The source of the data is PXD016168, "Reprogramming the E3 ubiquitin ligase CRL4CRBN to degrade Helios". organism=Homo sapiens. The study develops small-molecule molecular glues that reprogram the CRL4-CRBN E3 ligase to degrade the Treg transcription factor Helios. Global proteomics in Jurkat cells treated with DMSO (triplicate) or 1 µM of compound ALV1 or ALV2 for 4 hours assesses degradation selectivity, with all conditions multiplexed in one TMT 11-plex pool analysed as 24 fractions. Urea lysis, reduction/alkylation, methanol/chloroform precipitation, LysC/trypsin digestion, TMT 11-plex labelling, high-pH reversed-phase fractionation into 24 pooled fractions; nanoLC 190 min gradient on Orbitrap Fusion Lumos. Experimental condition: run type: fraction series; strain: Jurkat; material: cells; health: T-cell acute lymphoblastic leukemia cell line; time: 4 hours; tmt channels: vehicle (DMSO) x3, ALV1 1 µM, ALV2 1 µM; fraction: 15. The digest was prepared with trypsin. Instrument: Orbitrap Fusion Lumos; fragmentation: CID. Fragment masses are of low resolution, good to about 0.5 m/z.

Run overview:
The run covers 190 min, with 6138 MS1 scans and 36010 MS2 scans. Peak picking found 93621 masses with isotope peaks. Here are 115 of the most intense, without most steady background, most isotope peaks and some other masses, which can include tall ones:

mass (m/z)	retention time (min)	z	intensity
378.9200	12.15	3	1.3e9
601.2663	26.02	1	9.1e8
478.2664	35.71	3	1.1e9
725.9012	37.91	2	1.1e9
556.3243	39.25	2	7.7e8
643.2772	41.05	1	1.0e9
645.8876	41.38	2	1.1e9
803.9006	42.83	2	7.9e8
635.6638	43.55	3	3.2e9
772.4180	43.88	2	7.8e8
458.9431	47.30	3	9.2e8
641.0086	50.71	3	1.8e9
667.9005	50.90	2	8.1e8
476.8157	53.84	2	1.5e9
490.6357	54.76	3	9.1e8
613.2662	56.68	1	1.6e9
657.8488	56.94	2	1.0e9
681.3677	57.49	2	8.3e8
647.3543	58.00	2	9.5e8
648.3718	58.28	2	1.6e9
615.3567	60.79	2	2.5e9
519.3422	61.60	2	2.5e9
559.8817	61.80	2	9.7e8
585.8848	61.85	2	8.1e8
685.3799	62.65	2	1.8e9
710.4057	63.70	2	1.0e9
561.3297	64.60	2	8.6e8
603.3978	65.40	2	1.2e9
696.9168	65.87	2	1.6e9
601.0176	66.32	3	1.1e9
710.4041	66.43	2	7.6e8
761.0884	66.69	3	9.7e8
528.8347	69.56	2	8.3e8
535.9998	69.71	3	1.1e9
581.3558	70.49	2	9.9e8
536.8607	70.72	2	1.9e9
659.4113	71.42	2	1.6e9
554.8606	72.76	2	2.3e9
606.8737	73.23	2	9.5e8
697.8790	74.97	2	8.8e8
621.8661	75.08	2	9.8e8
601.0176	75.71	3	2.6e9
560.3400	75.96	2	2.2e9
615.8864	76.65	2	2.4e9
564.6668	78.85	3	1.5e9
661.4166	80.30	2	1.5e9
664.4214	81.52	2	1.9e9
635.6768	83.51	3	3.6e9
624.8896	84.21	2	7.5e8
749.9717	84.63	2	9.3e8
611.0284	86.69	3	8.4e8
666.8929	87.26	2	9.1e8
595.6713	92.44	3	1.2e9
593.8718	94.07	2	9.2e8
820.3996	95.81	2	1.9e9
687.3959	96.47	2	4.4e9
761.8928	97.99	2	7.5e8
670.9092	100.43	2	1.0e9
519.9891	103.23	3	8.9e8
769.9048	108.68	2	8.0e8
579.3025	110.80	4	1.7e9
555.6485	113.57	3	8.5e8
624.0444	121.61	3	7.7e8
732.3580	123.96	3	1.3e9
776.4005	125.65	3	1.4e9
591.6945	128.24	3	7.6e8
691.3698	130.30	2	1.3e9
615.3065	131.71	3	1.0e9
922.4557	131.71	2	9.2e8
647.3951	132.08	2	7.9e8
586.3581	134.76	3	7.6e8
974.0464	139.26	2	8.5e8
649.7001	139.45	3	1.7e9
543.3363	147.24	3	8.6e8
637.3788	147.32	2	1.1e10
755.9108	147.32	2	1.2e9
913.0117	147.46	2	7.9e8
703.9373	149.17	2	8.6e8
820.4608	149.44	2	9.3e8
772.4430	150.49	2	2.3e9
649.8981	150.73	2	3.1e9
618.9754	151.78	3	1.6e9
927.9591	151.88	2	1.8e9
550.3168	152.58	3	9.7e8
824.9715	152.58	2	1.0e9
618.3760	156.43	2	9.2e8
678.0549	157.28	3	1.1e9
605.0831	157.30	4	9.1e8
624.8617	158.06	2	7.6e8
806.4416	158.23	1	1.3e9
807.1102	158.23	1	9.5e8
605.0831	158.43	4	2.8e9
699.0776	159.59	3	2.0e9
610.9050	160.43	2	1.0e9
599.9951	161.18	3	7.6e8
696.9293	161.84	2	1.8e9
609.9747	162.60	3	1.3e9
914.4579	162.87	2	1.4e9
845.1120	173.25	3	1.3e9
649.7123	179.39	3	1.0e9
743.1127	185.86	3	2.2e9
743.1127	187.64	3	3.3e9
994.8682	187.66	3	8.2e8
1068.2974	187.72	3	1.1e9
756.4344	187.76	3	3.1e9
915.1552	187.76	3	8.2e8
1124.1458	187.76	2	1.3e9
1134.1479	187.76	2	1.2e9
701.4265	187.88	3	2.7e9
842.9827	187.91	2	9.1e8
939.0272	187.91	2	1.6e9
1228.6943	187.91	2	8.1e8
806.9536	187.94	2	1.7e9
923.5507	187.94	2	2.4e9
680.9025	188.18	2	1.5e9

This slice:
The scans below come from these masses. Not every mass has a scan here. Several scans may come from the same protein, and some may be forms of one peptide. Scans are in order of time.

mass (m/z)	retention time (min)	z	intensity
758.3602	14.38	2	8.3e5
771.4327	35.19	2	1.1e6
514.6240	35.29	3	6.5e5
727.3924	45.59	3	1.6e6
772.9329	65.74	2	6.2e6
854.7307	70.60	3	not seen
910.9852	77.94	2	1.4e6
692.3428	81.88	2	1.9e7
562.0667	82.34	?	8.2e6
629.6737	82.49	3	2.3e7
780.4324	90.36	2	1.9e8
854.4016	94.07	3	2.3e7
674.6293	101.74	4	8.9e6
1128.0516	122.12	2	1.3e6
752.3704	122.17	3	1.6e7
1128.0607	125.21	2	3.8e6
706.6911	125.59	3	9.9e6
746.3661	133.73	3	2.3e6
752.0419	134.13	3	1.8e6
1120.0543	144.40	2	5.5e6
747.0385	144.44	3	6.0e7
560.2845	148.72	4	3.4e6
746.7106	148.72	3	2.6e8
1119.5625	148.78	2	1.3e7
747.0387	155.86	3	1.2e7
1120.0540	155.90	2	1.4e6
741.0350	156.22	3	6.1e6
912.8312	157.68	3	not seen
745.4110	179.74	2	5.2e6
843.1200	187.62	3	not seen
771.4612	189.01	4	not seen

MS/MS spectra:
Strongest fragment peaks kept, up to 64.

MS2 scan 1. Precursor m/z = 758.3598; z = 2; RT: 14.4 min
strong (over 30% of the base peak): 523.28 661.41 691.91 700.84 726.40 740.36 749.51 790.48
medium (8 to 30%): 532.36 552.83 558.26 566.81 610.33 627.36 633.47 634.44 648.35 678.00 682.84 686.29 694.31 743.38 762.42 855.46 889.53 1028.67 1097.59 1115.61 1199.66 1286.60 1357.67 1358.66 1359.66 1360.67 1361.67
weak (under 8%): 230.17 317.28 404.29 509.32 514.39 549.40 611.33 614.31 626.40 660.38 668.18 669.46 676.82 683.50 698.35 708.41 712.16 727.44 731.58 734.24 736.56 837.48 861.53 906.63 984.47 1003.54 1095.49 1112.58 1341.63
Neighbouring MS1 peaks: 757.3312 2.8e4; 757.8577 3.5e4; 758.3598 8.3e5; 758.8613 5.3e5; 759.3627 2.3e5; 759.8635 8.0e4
Assigned peaks: b1+ = 317.28 | b2+ = 404.29 | b3-H2O+ = 514.39 | b7++ = 523.28 | b3+ = 532.36 | y5-NH3+ = 610.33 | y5-NH3+ 13C = 611.33 | y5+ = 627.36 | a4+ = 633.47 | b9++ = 648.35 | b4+ = 661.41 | b10++ = 691.91 | y6-H2O+ = 708.41 | y6+ = 726.40 | y6+ 13C = 727.44 | prec-H2O++ = 749.51 | a5+ = 762.42 | b5+ = 790.48 | y7-H2O+ = 837.48 | y7+ = 855.46 | a6+ = 861.53 | b6+ = 889.53 | y8+ = 984.47 | b7-NH3+ = 1028.67 | y9-NH3+ = 1095.49 | y9+ = 1112.58 | b8-NH3+ = 1115.61 | y10+ = 1199.66
What it could be: {"(tmt)-SSQEEVRSYSD": "firm"}

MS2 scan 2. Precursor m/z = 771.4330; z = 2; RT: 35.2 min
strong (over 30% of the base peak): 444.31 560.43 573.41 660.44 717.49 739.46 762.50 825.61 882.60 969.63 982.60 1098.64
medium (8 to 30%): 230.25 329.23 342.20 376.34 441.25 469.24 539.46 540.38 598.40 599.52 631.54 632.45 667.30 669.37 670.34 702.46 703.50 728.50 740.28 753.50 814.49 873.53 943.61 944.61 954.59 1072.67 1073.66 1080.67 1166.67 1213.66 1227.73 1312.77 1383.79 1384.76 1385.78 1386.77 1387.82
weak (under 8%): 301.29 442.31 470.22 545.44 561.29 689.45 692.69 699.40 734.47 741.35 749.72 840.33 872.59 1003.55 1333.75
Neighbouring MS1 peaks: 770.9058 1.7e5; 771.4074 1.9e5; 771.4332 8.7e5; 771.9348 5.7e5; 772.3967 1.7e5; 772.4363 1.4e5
Assigned peaks: a1+ = 301.29 | b1+ = 329.23 | y1+ = 376.34 | b2+ = 444.31 | a3+ = 545.44 | y3+ = 560.43 | y3+ 13C = 561.29 | b3+ = 573.41 | y10-H2O++ = 598.40 | y4+ = 631.54 | b4+ = 660.44 | a5+ = 689.45 | b5-H2O+ = 699.40 | b5+ = 717.49 | y5+ = 728.50 | prec-H2O++ = 762.50 | b6+ = 814.49 | y6+ = 825.61 | y7+ = 882.60 | a8+ = 954.59 | y8+ = 969.63 | b8+ = 982.60 | y9-H2O+ = 1080.67 | y9+ = 1098.64 | b10+ = 1166.67 | y10+ = 1213.66
What it could be: {"(tmt)-VDESGPPAPSK(tmt)": "firm"}

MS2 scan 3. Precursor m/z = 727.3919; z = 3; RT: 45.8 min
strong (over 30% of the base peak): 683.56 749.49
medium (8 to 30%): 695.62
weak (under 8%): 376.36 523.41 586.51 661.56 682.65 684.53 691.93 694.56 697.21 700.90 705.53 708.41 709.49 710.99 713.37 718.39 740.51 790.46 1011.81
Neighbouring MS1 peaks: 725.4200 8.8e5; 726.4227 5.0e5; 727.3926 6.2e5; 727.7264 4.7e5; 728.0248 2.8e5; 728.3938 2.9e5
Assigned peaks: y3+ = 586.51 | y4+ = 683.56 | y4+ 13C = 684.53 | b10++ = 691.93 | y10++ = 695.62 | b11-H2O++ = 740.51 | b11++ = 749.49 | b5+ = 790.46
What it could be: {"(tmt)-SSQEEVRSYSDPPLK(tmt)": "firm"}

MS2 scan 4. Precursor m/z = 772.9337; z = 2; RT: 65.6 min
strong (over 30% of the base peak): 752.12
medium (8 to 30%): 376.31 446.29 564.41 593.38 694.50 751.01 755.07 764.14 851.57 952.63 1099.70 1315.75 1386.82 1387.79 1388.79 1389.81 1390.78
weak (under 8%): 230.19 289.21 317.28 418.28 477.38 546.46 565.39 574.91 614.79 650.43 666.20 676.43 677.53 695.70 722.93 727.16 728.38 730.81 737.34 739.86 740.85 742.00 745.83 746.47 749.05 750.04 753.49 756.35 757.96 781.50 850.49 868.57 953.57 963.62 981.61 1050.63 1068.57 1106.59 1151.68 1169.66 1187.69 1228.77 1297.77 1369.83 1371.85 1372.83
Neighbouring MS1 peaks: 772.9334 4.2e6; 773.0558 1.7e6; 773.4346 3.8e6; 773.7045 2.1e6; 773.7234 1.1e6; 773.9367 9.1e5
Assigned peaks: b1+ = 317.28 | y1+ = 376.31 | a2+ = 418.28 | b2+ = 446.29 | y2+ = 477.38 | y3+ = 564.41 | b3+ = 593.38 | b4-H2O+ = 676.43 | y4+ = 677.53 | b4+ = 694.50 | y5-H2O+ = 746.47 | prec-H2O++ = 764.14 | b5+ = 781.50 | b6-H2O+ = 850.49 | y6+ = 851.57 | b6+ = 868.57 | y7+ = 952.63 | b7-H2O+ = 963.62 | b7+ = 981.61 | b8-H2O+ = 1050.63 | b8+ = 1068.57 | y8+ = 1099.70 | b9-H2O+ = 1151.68 | b9+ = 1169.66 | y9+ = 1228.77
What it could be: {"(tmt)-SEFTSSLSTK(tmt)": "firm"}

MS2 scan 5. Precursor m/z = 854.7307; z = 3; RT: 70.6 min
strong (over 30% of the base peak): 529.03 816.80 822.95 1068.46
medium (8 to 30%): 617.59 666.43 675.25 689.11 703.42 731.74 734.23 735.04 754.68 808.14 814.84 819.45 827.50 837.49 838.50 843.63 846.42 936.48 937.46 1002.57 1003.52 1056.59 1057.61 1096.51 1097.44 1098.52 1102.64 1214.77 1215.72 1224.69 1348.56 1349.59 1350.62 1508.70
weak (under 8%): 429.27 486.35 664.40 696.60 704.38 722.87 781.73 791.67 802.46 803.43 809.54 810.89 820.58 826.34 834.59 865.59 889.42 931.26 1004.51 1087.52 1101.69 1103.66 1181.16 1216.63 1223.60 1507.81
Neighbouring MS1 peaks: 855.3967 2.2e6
Assigned peaks: y10++ = 617.59 | b4+ = 703.42 | b4+ 13C = 704.38 | y12++ = 731.74 | b11++ = 734.23 | b5+ = 802.46 | y7+ = 865.59 | y8+ = 936.48 | b7+ = 1002.57 | b7+ 13C = 1003.52 | y9+ = 1096.51 | b8+ = 1101.69 | b9+ = 1214.77 | y11+ = 1348.56
What it could be: {"(tmt)-QTEDVAEVLN(deam)HC(cam)ASSNWSER": "fair", "(tmt)-QTEDVAEVLNHC(cam)ASSN(deam)WSER": "speculative"}
Localization is not certain.

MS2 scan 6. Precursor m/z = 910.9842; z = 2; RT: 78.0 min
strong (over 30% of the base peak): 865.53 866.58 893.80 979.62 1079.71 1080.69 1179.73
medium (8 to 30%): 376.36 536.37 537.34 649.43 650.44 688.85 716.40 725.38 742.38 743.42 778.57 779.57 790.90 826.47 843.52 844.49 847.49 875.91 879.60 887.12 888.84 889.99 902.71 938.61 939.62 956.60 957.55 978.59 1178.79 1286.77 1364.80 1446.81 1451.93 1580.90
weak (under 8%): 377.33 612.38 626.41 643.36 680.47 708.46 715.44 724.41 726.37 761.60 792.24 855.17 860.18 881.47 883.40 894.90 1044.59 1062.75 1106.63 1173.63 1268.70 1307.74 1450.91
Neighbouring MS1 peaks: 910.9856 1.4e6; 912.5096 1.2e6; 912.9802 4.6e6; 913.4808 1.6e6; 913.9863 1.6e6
Assigned peaks: y1+ = 376.36 | y1+ 13C = 377.33 | y2+ = 536.37 | b6-NH3+ = 626.41 | b6+ = 643.36 | y3+ = 649.43 | b7-H2O+ = 724.41 | b7-NH3+ = 725.38 | b7-NH3+ 13C = 726.37 | b7+ = 742.38 | y4-NH3+ = 761.60 | y4+ = 778.57 | y4+ 13C = 779.57 | b8-NH3+ = 826.47 | b8+ = 843.52 | y5-H2O+ = 847.49 | y5+ = 865.53 | b9-H2O+ = 938.61 | b9-NH3+ = 939.62 | b9+ = 956.60 | y6+ = 978.59 | y7-NH3+ = 1062.75 | y7+ = 1079.71 | y8+ = 1178.79 | b12-NH3+ = 1268.70 | y11+ = 1450.91
What it could be: {"LQESGQVTISELC(cam)K(tmt)": "firm"}

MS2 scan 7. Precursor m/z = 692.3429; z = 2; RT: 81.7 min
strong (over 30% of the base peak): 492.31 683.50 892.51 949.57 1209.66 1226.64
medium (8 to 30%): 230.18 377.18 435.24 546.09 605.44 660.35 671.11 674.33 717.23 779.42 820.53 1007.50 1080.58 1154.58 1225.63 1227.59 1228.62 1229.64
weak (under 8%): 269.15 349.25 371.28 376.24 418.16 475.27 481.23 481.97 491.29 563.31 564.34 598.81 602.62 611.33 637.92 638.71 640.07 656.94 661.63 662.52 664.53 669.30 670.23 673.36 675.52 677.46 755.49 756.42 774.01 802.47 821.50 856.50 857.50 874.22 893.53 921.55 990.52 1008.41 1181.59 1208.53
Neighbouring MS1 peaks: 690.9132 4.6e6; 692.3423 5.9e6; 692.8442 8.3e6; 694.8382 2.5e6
Assigned peaks: a1+ = 349.25 | b1+ = 377.18 | y3-NH3+ = 418.16 | y3+ = 435.24 | b2+ = 492.31 | y4+ = 564.34 | b3+ = 605.44 | a4+ = 664.53 | y5-H2O+ = 674.33 | y5-H2O+ 13C = 675.52 | prec-H2O++ = 683.50 | y6+ = 779.42 | b5-H2O+ = 802.47 | b5+ = 820.53 | b5+ 13C = 821.50 | y7+ = 892.51 | y7+ 13C = 893.53 | a6+ = 921.55 | b6+ = 949.57 | y8-NH3+ = 990.52 | y8+ = 1007.50 | y8+ 13C = 1008.41 | b7+ = 1080.58 | b8+ = 1209.66
What it could be: {"(tmt)-FDLSQEMER": "firm"}

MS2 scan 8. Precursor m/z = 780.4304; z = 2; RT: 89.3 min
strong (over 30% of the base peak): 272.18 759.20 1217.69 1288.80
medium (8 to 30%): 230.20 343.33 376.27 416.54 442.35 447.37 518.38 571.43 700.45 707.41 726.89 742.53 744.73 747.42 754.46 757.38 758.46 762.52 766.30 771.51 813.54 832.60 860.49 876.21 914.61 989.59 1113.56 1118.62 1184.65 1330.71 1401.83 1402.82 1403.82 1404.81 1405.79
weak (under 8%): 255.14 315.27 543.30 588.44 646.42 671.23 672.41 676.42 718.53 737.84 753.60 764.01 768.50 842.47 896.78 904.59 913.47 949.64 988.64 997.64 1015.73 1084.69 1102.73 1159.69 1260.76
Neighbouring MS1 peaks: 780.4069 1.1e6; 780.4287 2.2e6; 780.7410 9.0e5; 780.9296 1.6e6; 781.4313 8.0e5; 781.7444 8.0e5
Assigned peaks: y2-NH3+ = 255.14 | y2+ = 272.18 | a1+ = 315.27 | b1+ = 343.33 | b2+ = 442.35 | a3+ = 543.30 | b3+ = 571.43 | y6+ = 646.42 | a4+ = 672.41 | b4+ = 700.45 | y7+ = 747.42 | prec-H2O++ = 771.51 | b5+ = 813.54 | y8-H2O+ = 842.47 | y8+ = 860.49 | b6+ = 914.61 | y9+ = 989.59 | b7-H2O+ = 997.64 | b7+ = 1015.73 | b8-H2O+ = 1084.69 | b8+ = 1102.73 | y10+ = 1118.62 | b9+ = 1159.69 | y11+ = 1217.69 | a10+ = 1260.76 | b10+ = 1288.80
What it could be: {"(tmt)-LVEELTTSGEPR": "firm"}

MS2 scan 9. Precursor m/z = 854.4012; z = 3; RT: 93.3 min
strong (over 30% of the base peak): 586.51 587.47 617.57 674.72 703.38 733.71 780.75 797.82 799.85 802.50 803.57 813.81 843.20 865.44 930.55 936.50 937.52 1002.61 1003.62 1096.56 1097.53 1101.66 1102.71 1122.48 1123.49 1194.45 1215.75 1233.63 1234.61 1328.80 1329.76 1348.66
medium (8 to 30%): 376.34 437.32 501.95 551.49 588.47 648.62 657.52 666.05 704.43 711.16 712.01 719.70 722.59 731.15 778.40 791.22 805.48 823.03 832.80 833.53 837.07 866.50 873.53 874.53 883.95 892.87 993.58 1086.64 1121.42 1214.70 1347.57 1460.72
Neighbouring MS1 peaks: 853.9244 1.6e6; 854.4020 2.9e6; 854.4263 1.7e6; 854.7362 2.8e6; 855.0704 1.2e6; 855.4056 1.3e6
Assigned peaks: b6++ = 437.32 | b7++ = 501.95 | b8++ = 551.49 | y10++ = 617.57 | y11++ = 674.72 | b4+ = 703.38 | b4+ 13C = 704.43 | y12++ = 731.15 | b11++ = 733.71 | y6+ = 778.40 | y13++ = 780.75 | b5+ = 802.50 | b12++ = 813.81 | y7+ = 865.44 | y7+ 13C = 866.50 | b6+ = 873.53 | b6+ 13C = 874.53 | b14++ = 892.87 | y8+ = 936.50 | y8+ 13C = 937.52 | b7+ = 1002.61 | b7+ 13C = 1003.62 | y9+ = 1096.56 | y9+ 13C = 1097.53 | b8+ = 1101.66 | b19++ = 1194.45 | b9+ = 1214.70 | y10+ = 1233.63 | y10+ 13C = 1234.61 | b10+ = 1328.80 | y11+ = 1347.57 | y12+ = 1460.72
What it could be: {"(tmt)-QTEDVAEVLNHC(cam)ASSNWSER": "firm"}

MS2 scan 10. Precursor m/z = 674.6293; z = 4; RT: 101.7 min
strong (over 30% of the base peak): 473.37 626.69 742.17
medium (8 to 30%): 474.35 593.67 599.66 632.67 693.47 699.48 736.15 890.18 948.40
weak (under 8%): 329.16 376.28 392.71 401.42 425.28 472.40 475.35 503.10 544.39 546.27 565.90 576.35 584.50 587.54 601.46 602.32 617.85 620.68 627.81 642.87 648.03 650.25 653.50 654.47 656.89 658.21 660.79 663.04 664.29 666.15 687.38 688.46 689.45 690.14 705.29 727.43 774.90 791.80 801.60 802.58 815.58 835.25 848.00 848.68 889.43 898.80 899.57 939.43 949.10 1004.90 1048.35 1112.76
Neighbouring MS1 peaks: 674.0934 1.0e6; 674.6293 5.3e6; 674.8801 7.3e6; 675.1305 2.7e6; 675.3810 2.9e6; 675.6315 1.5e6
Assigned peaks: y1+ = 376.28 | y2+ = 473.37 | y2+ 13C = 474.35 | b15-H2O+++ or b15-NH3+++ = 593.67 | b15+++ = 599.66 | y3+ = 601.46 | y3+ 13C = 602.32 | b16+++ = 632.67 | y4+ = 688.46 | y4+ 13C = 689.45 | b18-H2O+++ or b18-NH3+++ = 693.47 | b18+++ = 699.48 | b19+++ = 742.17 | y5+ = 801.60 | y5+ 13C = 802.58 | b14++ = 848.00 | b15++ = 898.80 | b16++ = 948.40
What it could be: {"(tmt)-HNSVTHVFGSGTQLTVLSQPK(tmt)": "good"}

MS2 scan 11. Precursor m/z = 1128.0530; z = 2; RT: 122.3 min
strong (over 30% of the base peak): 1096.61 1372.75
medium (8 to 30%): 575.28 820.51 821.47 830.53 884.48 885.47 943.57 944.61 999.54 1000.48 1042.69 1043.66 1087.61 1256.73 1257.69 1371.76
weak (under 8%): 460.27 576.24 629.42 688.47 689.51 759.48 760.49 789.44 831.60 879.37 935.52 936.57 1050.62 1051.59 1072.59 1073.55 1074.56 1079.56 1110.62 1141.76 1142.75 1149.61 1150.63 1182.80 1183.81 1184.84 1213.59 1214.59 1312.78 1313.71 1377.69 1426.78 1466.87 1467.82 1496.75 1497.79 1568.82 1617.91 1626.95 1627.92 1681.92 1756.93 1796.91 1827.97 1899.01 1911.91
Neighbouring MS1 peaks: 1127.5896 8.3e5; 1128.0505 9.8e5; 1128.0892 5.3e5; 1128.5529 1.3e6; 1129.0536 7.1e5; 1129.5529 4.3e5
Assigned peaks: b2+ = 460.27 | b3+ = 575.28 | b3+ 13C = 576.24 | b4+ = 688.47 | b4+ 13C = 689.51 | b5+ = 759.48 | b5+ 13C = 760.49 | b6+ = 830.53 | b6+ 13C = 831.60 | y6+ = 884.48 | y6+ 13C = 885.47 | b7+ = 943.57 | y7+ = 999.54 | y7+ 13C = 1000.48 | b8+ = 1042.69 | b8+ 13C = 1043.66 | y8-H2O+ = 1096.61 | b9+ = 1141.76 | y9+ = 1213.59 | b10+ = 1256.73 | y10+ = 1312.78 | b11+ = 1371.76 | y12+ = 1496.75 | b13-H2O+ = 1497.79
What it could be: {"(tmt)-DDDIAALVVDN(deam)GSGM(ox)C(cam)K(tmt)": "firm"}

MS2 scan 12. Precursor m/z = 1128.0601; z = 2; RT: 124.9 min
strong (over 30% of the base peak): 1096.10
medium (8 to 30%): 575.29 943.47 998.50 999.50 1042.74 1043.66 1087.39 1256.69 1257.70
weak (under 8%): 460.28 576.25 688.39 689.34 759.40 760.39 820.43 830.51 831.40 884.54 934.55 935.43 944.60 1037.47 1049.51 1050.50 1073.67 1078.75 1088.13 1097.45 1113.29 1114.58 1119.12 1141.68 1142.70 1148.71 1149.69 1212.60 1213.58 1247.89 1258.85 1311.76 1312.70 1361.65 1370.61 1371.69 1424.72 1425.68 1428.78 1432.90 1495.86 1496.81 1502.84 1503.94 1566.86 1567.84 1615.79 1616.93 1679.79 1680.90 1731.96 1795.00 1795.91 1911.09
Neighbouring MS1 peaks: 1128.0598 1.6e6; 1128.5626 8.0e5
Assigned peaks: b2+ = 460.28 | b3+ = 575.29 | b3+ 13C = 576.25 | b4+ = 688.39 | b5+ = 759.40 | b5+ 13C = 760.39 | b6+ = 830.51 | b6+ 13C = 831.40 | y6+ = 884.54 | b7+ = 943.47 | y7+ = 999.50 | b8+ = 1042.74 | y8-NH3+ = 1097.45 | y8+ = 1114.58 | prec-H2O++ = 1119.12 | b9+ = 1141.68 | y9+ = 1213.58 | b10+ = 1256.69 | y10+ = 1312.70 | b11+ = 1371.69 | b12+ = 1428.78 | y12+ = 1496.81 | y13+ = 1567.84 | y14+ = 1680.90 | y15+ = 1795.91
What it could be: {"(tmt)-DDDIAALVVDN(deam)GSGM(ox)C(cam)K(tmt)": "tentative", "(tmt)-DDDIAALVVDNGSGM(ox)C(cam)K(tmt) picked at isotope +1": "tentative"}
Either deamidation, or the instrument picked a heavier isotope.

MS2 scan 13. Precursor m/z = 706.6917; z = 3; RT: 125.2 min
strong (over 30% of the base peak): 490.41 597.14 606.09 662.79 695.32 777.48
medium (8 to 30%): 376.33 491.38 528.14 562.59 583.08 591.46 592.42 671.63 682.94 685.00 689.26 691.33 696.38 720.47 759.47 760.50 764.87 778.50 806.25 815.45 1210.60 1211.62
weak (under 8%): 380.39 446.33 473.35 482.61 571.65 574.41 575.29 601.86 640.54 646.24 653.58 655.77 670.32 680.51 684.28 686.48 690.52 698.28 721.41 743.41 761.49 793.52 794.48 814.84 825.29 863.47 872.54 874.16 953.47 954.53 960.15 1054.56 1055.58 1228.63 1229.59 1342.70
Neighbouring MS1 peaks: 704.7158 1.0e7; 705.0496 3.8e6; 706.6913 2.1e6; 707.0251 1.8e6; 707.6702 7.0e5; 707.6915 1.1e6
Assigned peaks: y1+ = 376.33 | y2-NH3+ = 473.35 | y2+ = 490.41 | y2+ 13C = 491.38 | b7-H2O++ = 562.59 | y3+ = 591.46 | y3+ 13C = 592.42 | b8-H2O++ = 606.09 | b3+ = 646.24 | b9++ = 671.63 | y4+ = 720.47 | y4+ 13C = 721.41 | y5-H2O+ = 759.47 | y5+ = 777.48 | y5+ 13C = 778.50 | b4+ = 793.52 | b4+ 13C = 794.48 | b12++ = 814.84 | b5+ = 953.47 | b6+ = 1054.56 | b8-H2O+ = 1210.60 | b8+ = 1228.63
What it could be: {"(tmt)-WETFC(cam)TSSLGETNK(tmt)": "firm"}

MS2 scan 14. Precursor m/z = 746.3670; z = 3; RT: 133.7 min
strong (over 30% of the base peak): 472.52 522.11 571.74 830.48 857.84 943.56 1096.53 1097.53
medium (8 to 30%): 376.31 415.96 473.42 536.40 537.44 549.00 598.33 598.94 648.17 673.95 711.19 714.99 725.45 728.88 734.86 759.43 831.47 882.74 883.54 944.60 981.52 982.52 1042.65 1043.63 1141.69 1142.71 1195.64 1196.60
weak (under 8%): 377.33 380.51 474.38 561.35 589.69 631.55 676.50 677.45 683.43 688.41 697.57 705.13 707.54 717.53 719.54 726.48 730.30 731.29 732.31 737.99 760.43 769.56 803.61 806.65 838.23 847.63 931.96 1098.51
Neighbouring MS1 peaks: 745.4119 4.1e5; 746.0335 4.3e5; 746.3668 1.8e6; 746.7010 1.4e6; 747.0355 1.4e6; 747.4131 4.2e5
Compared with scan 11, the neutral mass is about 18.01 Da lighter. The peaks in common include scan 11's b4+, b5+, b6+, b7+, b8+ and b9+. Moved by the same mass: scan 11's y7+ to 981.52, y9+ to 1195.64.
Assigned peaks: y1+ = 376.31 | y1+ 13C = 377.33 | b6++ = 415.96 | b7++ = 472.52 | b8++ = 522.11 | y2+ = 536.40 | y2+ 13C = 537.44 | y8++ = 549.00 | b9++ = 571.74 | y9++ = 598.33 | y10++ = 648.17 | b11++ = 677.45 | y3+ = 683.43 | b4+ = 688.41 | b5+ = 759.43 | b5+ 13C = 760.43 | b6+ = 830.48 | b6+ 13C = 831.47 | b7+ = 943.56 | y7+ = 981.52 | b8+ = 1042.65 | b8+ 13C = 1043.63 | y8+ = 1096.53 | b9+ = 1141.69 | y9+ = 1195.64
What it could be: {"(tmt)-DDDIAALVVDN(-nh3)GSGM(ox)C(cam)K(tmt)": "fair"}

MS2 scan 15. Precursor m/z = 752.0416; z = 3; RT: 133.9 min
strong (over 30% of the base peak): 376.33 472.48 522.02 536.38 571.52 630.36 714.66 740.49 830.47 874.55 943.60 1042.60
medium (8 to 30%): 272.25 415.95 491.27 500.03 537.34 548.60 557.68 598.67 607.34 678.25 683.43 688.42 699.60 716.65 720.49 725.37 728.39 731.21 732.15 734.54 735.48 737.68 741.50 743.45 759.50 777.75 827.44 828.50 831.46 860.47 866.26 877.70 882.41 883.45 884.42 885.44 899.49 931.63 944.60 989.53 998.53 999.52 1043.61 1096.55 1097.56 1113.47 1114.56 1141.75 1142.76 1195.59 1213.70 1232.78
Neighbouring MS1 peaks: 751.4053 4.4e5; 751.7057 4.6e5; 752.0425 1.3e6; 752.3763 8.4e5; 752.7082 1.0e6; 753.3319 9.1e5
Against scan 11, the neutral mass is about 0.99 Da lighter. Recurring here: scan 11's b4+, b5+, b6+, b7+, b8+, b9+ and y6+.
Assigned peaks: y1+ = 376.33 | b7++ = 472.48 | y7++ = 500.03 | b8++ = 522.02 | y2+ = 536.38 | y2+ 13C = 537.34 | b9++ = 571.52 | y3+ = 683.43 | b4+ = 688.42 | b12++ = 714.66 | y4+ = 740.49 | y4+ 13C = 741.50 | b5+ = 759.50 | y5+ = 827.44 | y5+ 13C = 828.50 | b6+ = 830.47 | b6+ 13C = 831.46 | y6+ = 884.42 | b7+ = 943.60 | b7+ 13C = 944.60 | y7+ = 998.53 | b8+ = 1042.60 | b8+ 13C = 1043.61 | y8-NH3+ = 1096.55 | y8+ = 1113.47 | b9+ = 1141.75 | b9+ 13C = 1142.76 | y9-NH3+ = 1195.59
What it could be: {"(tmt)-DDDIAALVVDNGSGM(ox)C(cam)K(tmt)": "firm"}

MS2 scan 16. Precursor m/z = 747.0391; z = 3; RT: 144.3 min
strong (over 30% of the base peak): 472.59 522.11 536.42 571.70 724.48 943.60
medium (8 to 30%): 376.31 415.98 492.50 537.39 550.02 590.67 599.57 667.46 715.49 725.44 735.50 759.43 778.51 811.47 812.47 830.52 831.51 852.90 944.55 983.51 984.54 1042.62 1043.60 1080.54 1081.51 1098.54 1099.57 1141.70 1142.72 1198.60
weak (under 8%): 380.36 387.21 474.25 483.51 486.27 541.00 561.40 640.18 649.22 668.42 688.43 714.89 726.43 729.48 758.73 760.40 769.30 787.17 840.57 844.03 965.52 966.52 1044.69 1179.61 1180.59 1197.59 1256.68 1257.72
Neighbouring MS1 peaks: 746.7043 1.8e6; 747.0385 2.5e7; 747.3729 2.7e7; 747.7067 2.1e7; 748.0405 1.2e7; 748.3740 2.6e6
Compared with scan 11, the neutral mass is about 16.00 Da lighter. The peaks in common include scan 11's b4+, b5+, b6+, b7+, b8+, b9+ and b10+. Moved by the same mass: scan 11's y7+ to 983.51, y9+ to 1197.59.
Assigned peaks: y1+ = 376.31 | b6++ = 415.98 | b7++ = 472.59 | y7++ = 492.50 | b8++ = 522.11 | y2+ = 536.42 | y2+ 13C = 537.39 | y8++ = 550.02 | b9++ = 571.70 | y9++ = 599.57 | y3+ = 667.46 | y3+ 13C = 668.42 | b4+ = 688.43 | b12++ = 714.89 | y4+ = 724.48 | y4+ 13C = 725.44 | b5+ = 759.43 | b5+ 13C = 760.40 | b14++ = 787.17 | y5+ = 811.47 | b6+ = 830.52 | b6+ 13C = 831.51 | b15++ = 852.90 | b7+ = 943.60 | b7+ 13C = 944.55 | y7-H2O+ = 965.52 | y7+ = 983.51 | y7+ 13C = 984.54 | b8+ = 1042.62 | y8-H2O+ = 1080.54 | y8-NH3+ = 1081.51 | y8+ = 1098.54 | b9+ = 1141.70 | y9-H2O+ = 1179.61 | y9-NH3+ = 1180.59 | y9+ = 1197.59 | b10+ = 1256.68
What it could be: {"(tmt)-DDDIAALVVDN(deam)GSGMC(cam)K(tmt)": "good"}

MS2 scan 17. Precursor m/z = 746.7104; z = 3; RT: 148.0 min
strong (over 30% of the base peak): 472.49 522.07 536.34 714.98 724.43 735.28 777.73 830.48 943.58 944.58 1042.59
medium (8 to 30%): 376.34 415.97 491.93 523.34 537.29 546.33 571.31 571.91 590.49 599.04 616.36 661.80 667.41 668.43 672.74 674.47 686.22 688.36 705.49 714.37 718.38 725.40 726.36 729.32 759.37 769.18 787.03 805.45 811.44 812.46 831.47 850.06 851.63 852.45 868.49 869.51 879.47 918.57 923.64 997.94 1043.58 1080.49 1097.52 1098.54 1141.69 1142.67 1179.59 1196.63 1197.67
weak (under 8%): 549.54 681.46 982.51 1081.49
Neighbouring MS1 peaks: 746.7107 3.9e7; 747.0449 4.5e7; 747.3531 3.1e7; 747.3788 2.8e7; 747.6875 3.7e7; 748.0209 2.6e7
Relative to scan 16, the neutral mass is about 0.99 Da lighter. Shared peaks include that scan's b9+, b9++, y1+, y2+, y3+, y4+, y5+ and y8++.
Assigned peaks: y1+ = 376.34 | b7++ = 472.49 | y7++ = 491.93 | b8++ = 522.07 | y2+ = 536.34 | y2+ 13C = 537.29 | y8++ = 549.54 | b9++ = 571.31 | y9++ = 599.04 | y3+ = 667.41 | y3+ 13C = 668.43 | b4+ = 688.36 | b12++ = 714.37 | y4+ = 724.43 | y4+ 13C = 725.40 | b5+ = 759.37 | b14-H2O++ = 777.73 | y5+ = 811.44 | b6+ = 830.48 | b6+ 13C = 831.47 | y6+ = 868.49 | y6+ 13C = 869.51 | b7+ = 943.58 | y7+ = 982.51 | b8+ = 1042.59 | y8-NH3+ = 1080.49 | y8-NH3+ 13C = 1081.49 | y8+ = 1097.52 | b9+ = 1141.69 | y9-NH3+ = 1179.59 | y9+ = 1196.63
What it could be: {"(tmt)-DDDIAALVVDNGSGMC(cam)K(tmt)": "firm"}

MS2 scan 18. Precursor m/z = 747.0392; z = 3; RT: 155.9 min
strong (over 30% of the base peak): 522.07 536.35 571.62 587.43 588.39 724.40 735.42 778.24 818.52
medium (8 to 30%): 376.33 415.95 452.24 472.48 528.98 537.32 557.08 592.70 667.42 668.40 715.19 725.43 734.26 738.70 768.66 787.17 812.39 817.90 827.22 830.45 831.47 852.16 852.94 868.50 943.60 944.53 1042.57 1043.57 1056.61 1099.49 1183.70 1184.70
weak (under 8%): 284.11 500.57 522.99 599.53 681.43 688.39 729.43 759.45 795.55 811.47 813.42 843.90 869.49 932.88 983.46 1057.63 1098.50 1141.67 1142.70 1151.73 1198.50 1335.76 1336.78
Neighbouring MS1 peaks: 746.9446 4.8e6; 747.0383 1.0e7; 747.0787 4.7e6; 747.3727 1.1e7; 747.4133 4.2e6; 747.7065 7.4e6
Same precursor as scan 16, but 12 min later. Recurring here: scan 16's y1+, y2+, y3+, y4+, y5+, y7+, y8+ and y9++.
Assigned peaks: y1+ = 376.33 | b6++ = 415.95 | b7++ = 472.48 | b8++ = 522.07 | y2+ = 536.35 | y2+ 13C = 537.32 | b9++ = 571.62 | y9++ = 599.53 | y3+ = 667.42 | y3+ 13C = 668.40 | b4+ = 688.39 | b12++ = 715.19 | y4+ = 724.40 | y4+ 13C = 725.43 | b5+ = 759.45 | b14-H2O++ = 778.24 | b14++ = 787.17 | y5+ = 811.47 | b6-H2O+ = 812.39 | b6-H2O+ 13C = 813.42 | b6+ = 830.45 | b6+ 13C = 831.47 | y6+ = 868.50 | y6+ 13C = 869.49 | b7+ = 943.60 | b7+ 13C = 944.53 | y7+ = 983.46 | b8+ = 1042.57 | y8+ = 1098.50 | b9+ = 1141.67
What it could be: {"(tmt)-DDDIAALVVDN(deam)GSGMC(cam)K(tmt)": "good"}

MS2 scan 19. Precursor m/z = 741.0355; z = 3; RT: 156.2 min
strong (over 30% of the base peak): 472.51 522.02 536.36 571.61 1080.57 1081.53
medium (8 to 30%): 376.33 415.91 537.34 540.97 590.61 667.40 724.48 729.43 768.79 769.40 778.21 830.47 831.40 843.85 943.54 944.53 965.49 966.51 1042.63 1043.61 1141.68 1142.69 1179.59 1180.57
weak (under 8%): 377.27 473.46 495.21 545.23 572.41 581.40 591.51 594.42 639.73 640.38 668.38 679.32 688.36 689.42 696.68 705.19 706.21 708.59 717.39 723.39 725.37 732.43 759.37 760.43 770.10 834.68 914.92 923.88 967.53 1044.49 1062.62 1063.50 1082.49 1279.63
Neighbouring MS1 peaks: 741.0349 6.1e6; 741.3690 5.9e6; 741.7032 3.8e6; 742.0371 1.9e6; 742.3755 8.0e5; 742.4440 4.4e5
Against scan 17, this peptide measures about 17.02 Da lighter. Recurring here: scan 17's b8+, b8++, b9+, b9++, y1+, y2+, y3+ and y4+. Moved by the same mass, divided by the ion's charge: that scan's y7+ to 965.49, y8+ to 1080.57, y8++ to 540.97, y9+ to 1179.59, y9++ to 590.61.
Assigned peaks: y1+ = 376.33 | y1+ 13C = 377.27 | b6++ = 415.91 | b7++ = 472.51 | b8++ = 522.02 | y2+ = 536.36 | y2+ 13C = 537.34 | y8++ = 540.97 | b9++ = 571.61 | y9++ = 590.61 | y3+ = 667.40 | b4+ = 688.36 | b4+ 13C = 689.42 | y4+ = 724.48 | y4+ 13C = 725.37 | b5+ = 759.37 | b14++ = 778.21 | b6+ = 830.47 | b6+ 13C = 831.40 | b15++ = 843.85 | b7+ = 943.54 | y7+ = 965.49 | b8+ = 1042.63 | b8+ 13C = 1043.61 | y8+ = 1080.57 | y8+ 13C = 1081.53 | b9+ = 1141.68 | y9+ = 1179.59
What it could be: {"(tmt)-DDDIAALVVDN(-nh3)GSGMC(cam)K(tmt)": "fair"}

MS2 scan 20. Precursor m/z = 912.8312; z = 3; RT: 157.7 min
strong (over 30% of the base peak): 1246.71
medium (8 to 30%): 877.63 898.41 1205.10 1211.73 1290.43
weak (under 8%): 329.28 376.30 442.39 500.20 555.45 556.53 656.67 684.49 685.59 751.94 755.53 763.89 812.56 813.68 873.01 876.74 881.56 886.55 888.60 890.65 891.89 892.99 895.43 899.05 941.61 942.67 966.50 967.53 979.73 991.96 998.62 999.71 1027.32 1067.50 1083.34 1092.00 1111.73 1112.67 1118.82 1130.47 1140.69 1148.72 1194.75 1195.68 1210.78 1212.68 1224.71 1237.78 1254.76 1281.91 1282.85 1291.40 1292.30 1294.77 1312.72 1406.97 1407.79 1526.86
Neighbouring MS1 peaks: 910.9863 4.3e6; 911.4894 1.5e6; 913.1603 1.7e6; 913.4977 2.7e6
Assigned peaks: no assignments
What it could be: not identified

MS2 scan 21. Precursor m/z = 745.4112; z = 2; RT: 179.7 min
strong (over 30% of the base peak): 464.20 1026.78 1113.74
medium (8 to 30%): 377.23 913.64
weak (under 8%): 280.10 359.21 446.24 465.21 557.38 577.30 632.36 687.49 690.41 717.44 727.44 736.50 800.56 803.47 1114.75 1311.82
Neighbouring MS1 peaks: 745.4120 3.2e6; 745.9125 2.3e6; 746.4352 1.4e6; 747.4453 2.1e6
Assigned peaks: y2+ = 280.10 | y3-H2O+ = 359.21 | y3+ = 377.23 | y4-H2O+ = 446.24 | y4+ = 464.20 | y4+ 13C = 465.21 | y5+ = 577.30 | b4+ = 687.49 | y6+ = 690.41 | prec-H2O++ = 736.50 | b5+ = 800.56 | y7+ = 803.47 | b6+ = 913.64 | b7+ = 1026.78 | b8+ = 1113.74 | b8+ 13C = 1114.75 | b10+ = 1311.82
What it could be: {"(tmt)-SQLELLISPTC(cam)": "firm"}

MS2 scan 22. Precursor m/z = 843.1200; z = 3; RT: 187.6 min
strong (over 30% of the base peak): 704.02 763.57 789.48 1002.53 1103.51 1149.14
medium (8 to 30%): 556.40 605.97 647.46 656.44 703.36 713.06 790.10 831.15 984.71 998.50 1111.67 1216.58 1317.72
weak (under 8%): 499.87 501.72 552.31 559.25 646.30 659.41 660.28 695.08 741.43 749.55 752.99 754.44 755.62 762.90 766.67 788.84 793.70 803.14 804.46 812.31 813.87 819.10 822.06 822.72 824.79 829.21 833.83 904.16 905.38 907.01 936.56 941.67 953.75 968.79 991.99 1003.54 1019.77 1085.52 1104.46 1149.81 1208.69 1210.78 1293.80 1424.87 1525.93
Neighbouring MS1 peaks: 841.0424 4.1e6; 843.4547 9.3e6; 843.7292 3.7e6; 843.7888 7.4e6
Assigned peaks: y10++ = 501.72 | y11++ = 552.31 | b9++ = 556.40 | y5+ = 559.25 | b10++ = 605.97 | y6+ = 646.30 | b11-H2O++ = 647.46 | b11++ or a4+ = 656.44 | y13++ = 659.41 | y7+ = 703.36 | b12-H2O++ = 704.02 | b12++ = 713.06 | b13-H2O++ = 754.44 | b13++ = 763.57 | y8+ = 804.46 | b8+ = 998.50 | y10+ = 1002.53 | y10+ 13C = 1003.54 | y11-H2O+ = 1085.52 | y11+ = 1103.51 | y11+ 13C = 1104.46 | b9+ = 1111.67 | b21++ = 1149.14 | b10+ = 1210.78 | y12+ = 1216.58 | b11-H2O+ = 1293.80 | y13+ = 1317.72 | b12+ = 1424.87 | b13+ = 1525.93
What it could be: {"(tmt)-VLLEAGEGLVTITPTTGSDGRPD": "firm"}

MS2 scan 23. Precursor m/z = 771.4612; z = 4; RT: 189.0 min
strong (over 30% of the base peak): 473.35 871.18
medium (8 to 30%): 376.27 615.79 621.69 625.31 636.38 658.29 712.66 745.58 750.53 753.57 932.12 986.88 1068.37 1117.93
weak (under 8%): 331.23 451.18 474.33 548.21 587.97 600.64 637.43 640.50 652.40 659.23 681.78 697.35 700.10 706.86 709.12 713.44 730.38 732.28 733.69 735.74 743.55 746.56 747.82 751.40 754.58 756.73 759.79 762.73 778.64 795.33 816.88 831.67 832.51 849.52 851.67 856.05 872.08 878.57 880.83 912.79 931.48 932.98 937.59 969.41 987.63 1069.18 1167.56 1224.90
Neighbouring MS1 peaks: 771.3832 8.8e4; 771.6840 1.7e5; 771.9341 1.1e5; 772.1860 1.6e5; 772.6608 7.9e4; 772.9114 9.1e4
Assigned peaks: no assignments
What it could be: none found

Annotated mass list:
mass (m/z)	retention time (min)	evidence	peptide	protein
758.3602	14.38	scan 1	(tmt)-SSQEEVRSYSD	HNRNPF
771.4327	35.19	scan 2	(tmt)-VDESGPPAPSK(tmt)	PDS5A
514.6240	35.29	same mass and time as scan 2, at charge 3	(tmt)-VDESGPPAPSK(tmt)	PDS5A
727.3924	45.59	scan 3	(tmt)-SSQEEVRSYSDPPLK(tmt)	HNRNPF
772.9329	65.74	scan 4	(tmt)-SEFTSSLSTK(tmt)	PPP6R3
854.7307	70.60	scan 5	(tmt)-QTEDVAEVLN(deam)HC(cam)ASSNWSER (site uncertain)	CLASP1
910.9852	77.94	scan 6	LQESGQVTISELC(cam)K(tmt)	UFL1
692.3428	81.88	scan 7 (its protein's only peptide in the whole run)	(tmt)-FDLSQEMER	ANKRD13A (rests on one peptide)
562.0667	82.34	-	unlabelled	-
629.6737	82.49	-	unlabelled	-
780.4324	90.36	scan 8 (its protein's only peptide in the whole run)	(tmt)-LVEELTTSGEPR	UVSSA (rests on one peptide)
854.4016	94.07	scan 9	(tmt)-QTEDVAEVLNHC(cam)ASSNWSER	CLASP1
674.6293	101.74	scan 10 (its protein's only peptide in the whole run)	(tmt)-HNSVTHVFGSGTQLTVLSQPK(tmt)	IGLL1 (rests on one peptide)
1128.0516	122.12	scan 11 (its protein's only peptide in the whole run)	(tmt)-DDDIAALVVDN(deam)GSGM(ox)C(cam)K(tmt)	ACTB (rests on one peptide)
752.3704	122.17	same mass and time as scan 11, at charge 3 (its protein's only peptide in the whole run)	(tmt)-DDDIAALVVDN(deam)GSGM(ox)C(cam)K(tmt)	ACTB (rests on one peptide)
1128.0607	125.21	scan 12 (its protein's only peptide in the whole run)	(tmt)-DDDIAALVVDN(deam)GSGM(ox)C(cam)K(tmt) (uncertain)	ACTB (rests on one peptide)
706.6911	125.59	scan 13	(tmt)-WETFC(cam)TSSLGETNK(tmt)	PPP6R3
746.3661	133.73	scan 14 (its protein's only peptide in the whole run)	(tmt)-DDDIAALVVDN(-nh3)GSGM(ox)C(cam)K(tmt) (uncertain)	ACTB, if the peptide is right (rests on one peptide)
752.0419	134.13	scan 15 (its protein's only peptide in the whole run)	(tmt)-DDDIAALVVDNGSGM(ox)C(cam)K(tmt)	ACTB (rests on one peptide)
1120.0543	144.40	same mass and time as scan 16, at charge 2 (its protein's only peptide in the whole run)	(tmt)-DDDIAALVVDN(deam)GSGMC(cam)K(tmt)	ACTB (rests on one peptide)
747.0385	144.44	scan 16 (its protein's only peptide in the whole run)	(tmt)-DDDIAALVVDN(deam)GSGMC(cam)K(tmt)	ACTB (rests on one peptide)
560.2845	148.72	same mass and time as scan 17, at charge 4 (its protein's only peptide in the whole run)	(tmt)-DDDIAALVVDNGSGMC(cam)K(tmt)	ACTB (rests on one peptide)
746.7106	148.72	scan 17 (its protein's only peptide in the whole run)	(tmt)-DDDIAALVVDNGSGMC(cam)K(tmt)	ACTB (rests on one peptide)
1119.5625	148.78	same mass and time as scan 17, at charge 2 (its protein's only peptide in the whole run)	(tmt)-DDDIAALVVDNGSGMC(cam)K(tmt)	ACTB (rests on one peptide)
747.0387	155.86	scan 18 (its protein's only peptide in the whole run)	(tmt)-DDDIAALVVDN(deam)GSGMC(cam)K(tmt)	ACTB (rests on one peptide)
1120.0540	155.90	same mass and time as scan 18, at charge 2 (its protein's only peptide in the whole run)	(tmt)-DDDIAALVVDN(deam)GSGMC(cam)K(tmt)	ACTB (rests on one peptide)
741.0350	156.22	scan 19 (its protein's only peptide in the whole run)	(tmt)-DDDIAALVVDN(-nh3)GSGMC(cam)K(tmt) (uncertain)	ACTB, if the peptide is right (rests on one peptide)
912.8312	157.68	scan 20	unlabelled	-
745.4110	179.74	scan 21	(tmt)-SQLELLISPTC(cam)	PDS5A
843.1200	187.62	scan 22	(tmt)-VLLEAGEGLVTITPTTGSDGRPD	DPP3
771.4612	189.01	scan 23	unlabelled	-

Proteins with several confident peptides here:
- Scans 1 and 3: 2 peptides of Heterogeneous nuclear ribonucleoprotein F (HNRNPF, P52597). These scans cover residues 186-200 of its 415 residues.
- Scans 2 and 21: 2 peptides of Sister chromatid cohesion protein PDS5 homolog A (PDS5A, Q29RF7). These scans cover residues 571-581 and 1257-1267 of its 1337 residues.
- Scans 4 and 13: 2 peptides of Serine/threonine-protein phosphatase 6 regulatory subunit 3 (PPP6R3, Q5H9R7). These scans cover residues 496-509 and 724-733 of its 873 residues.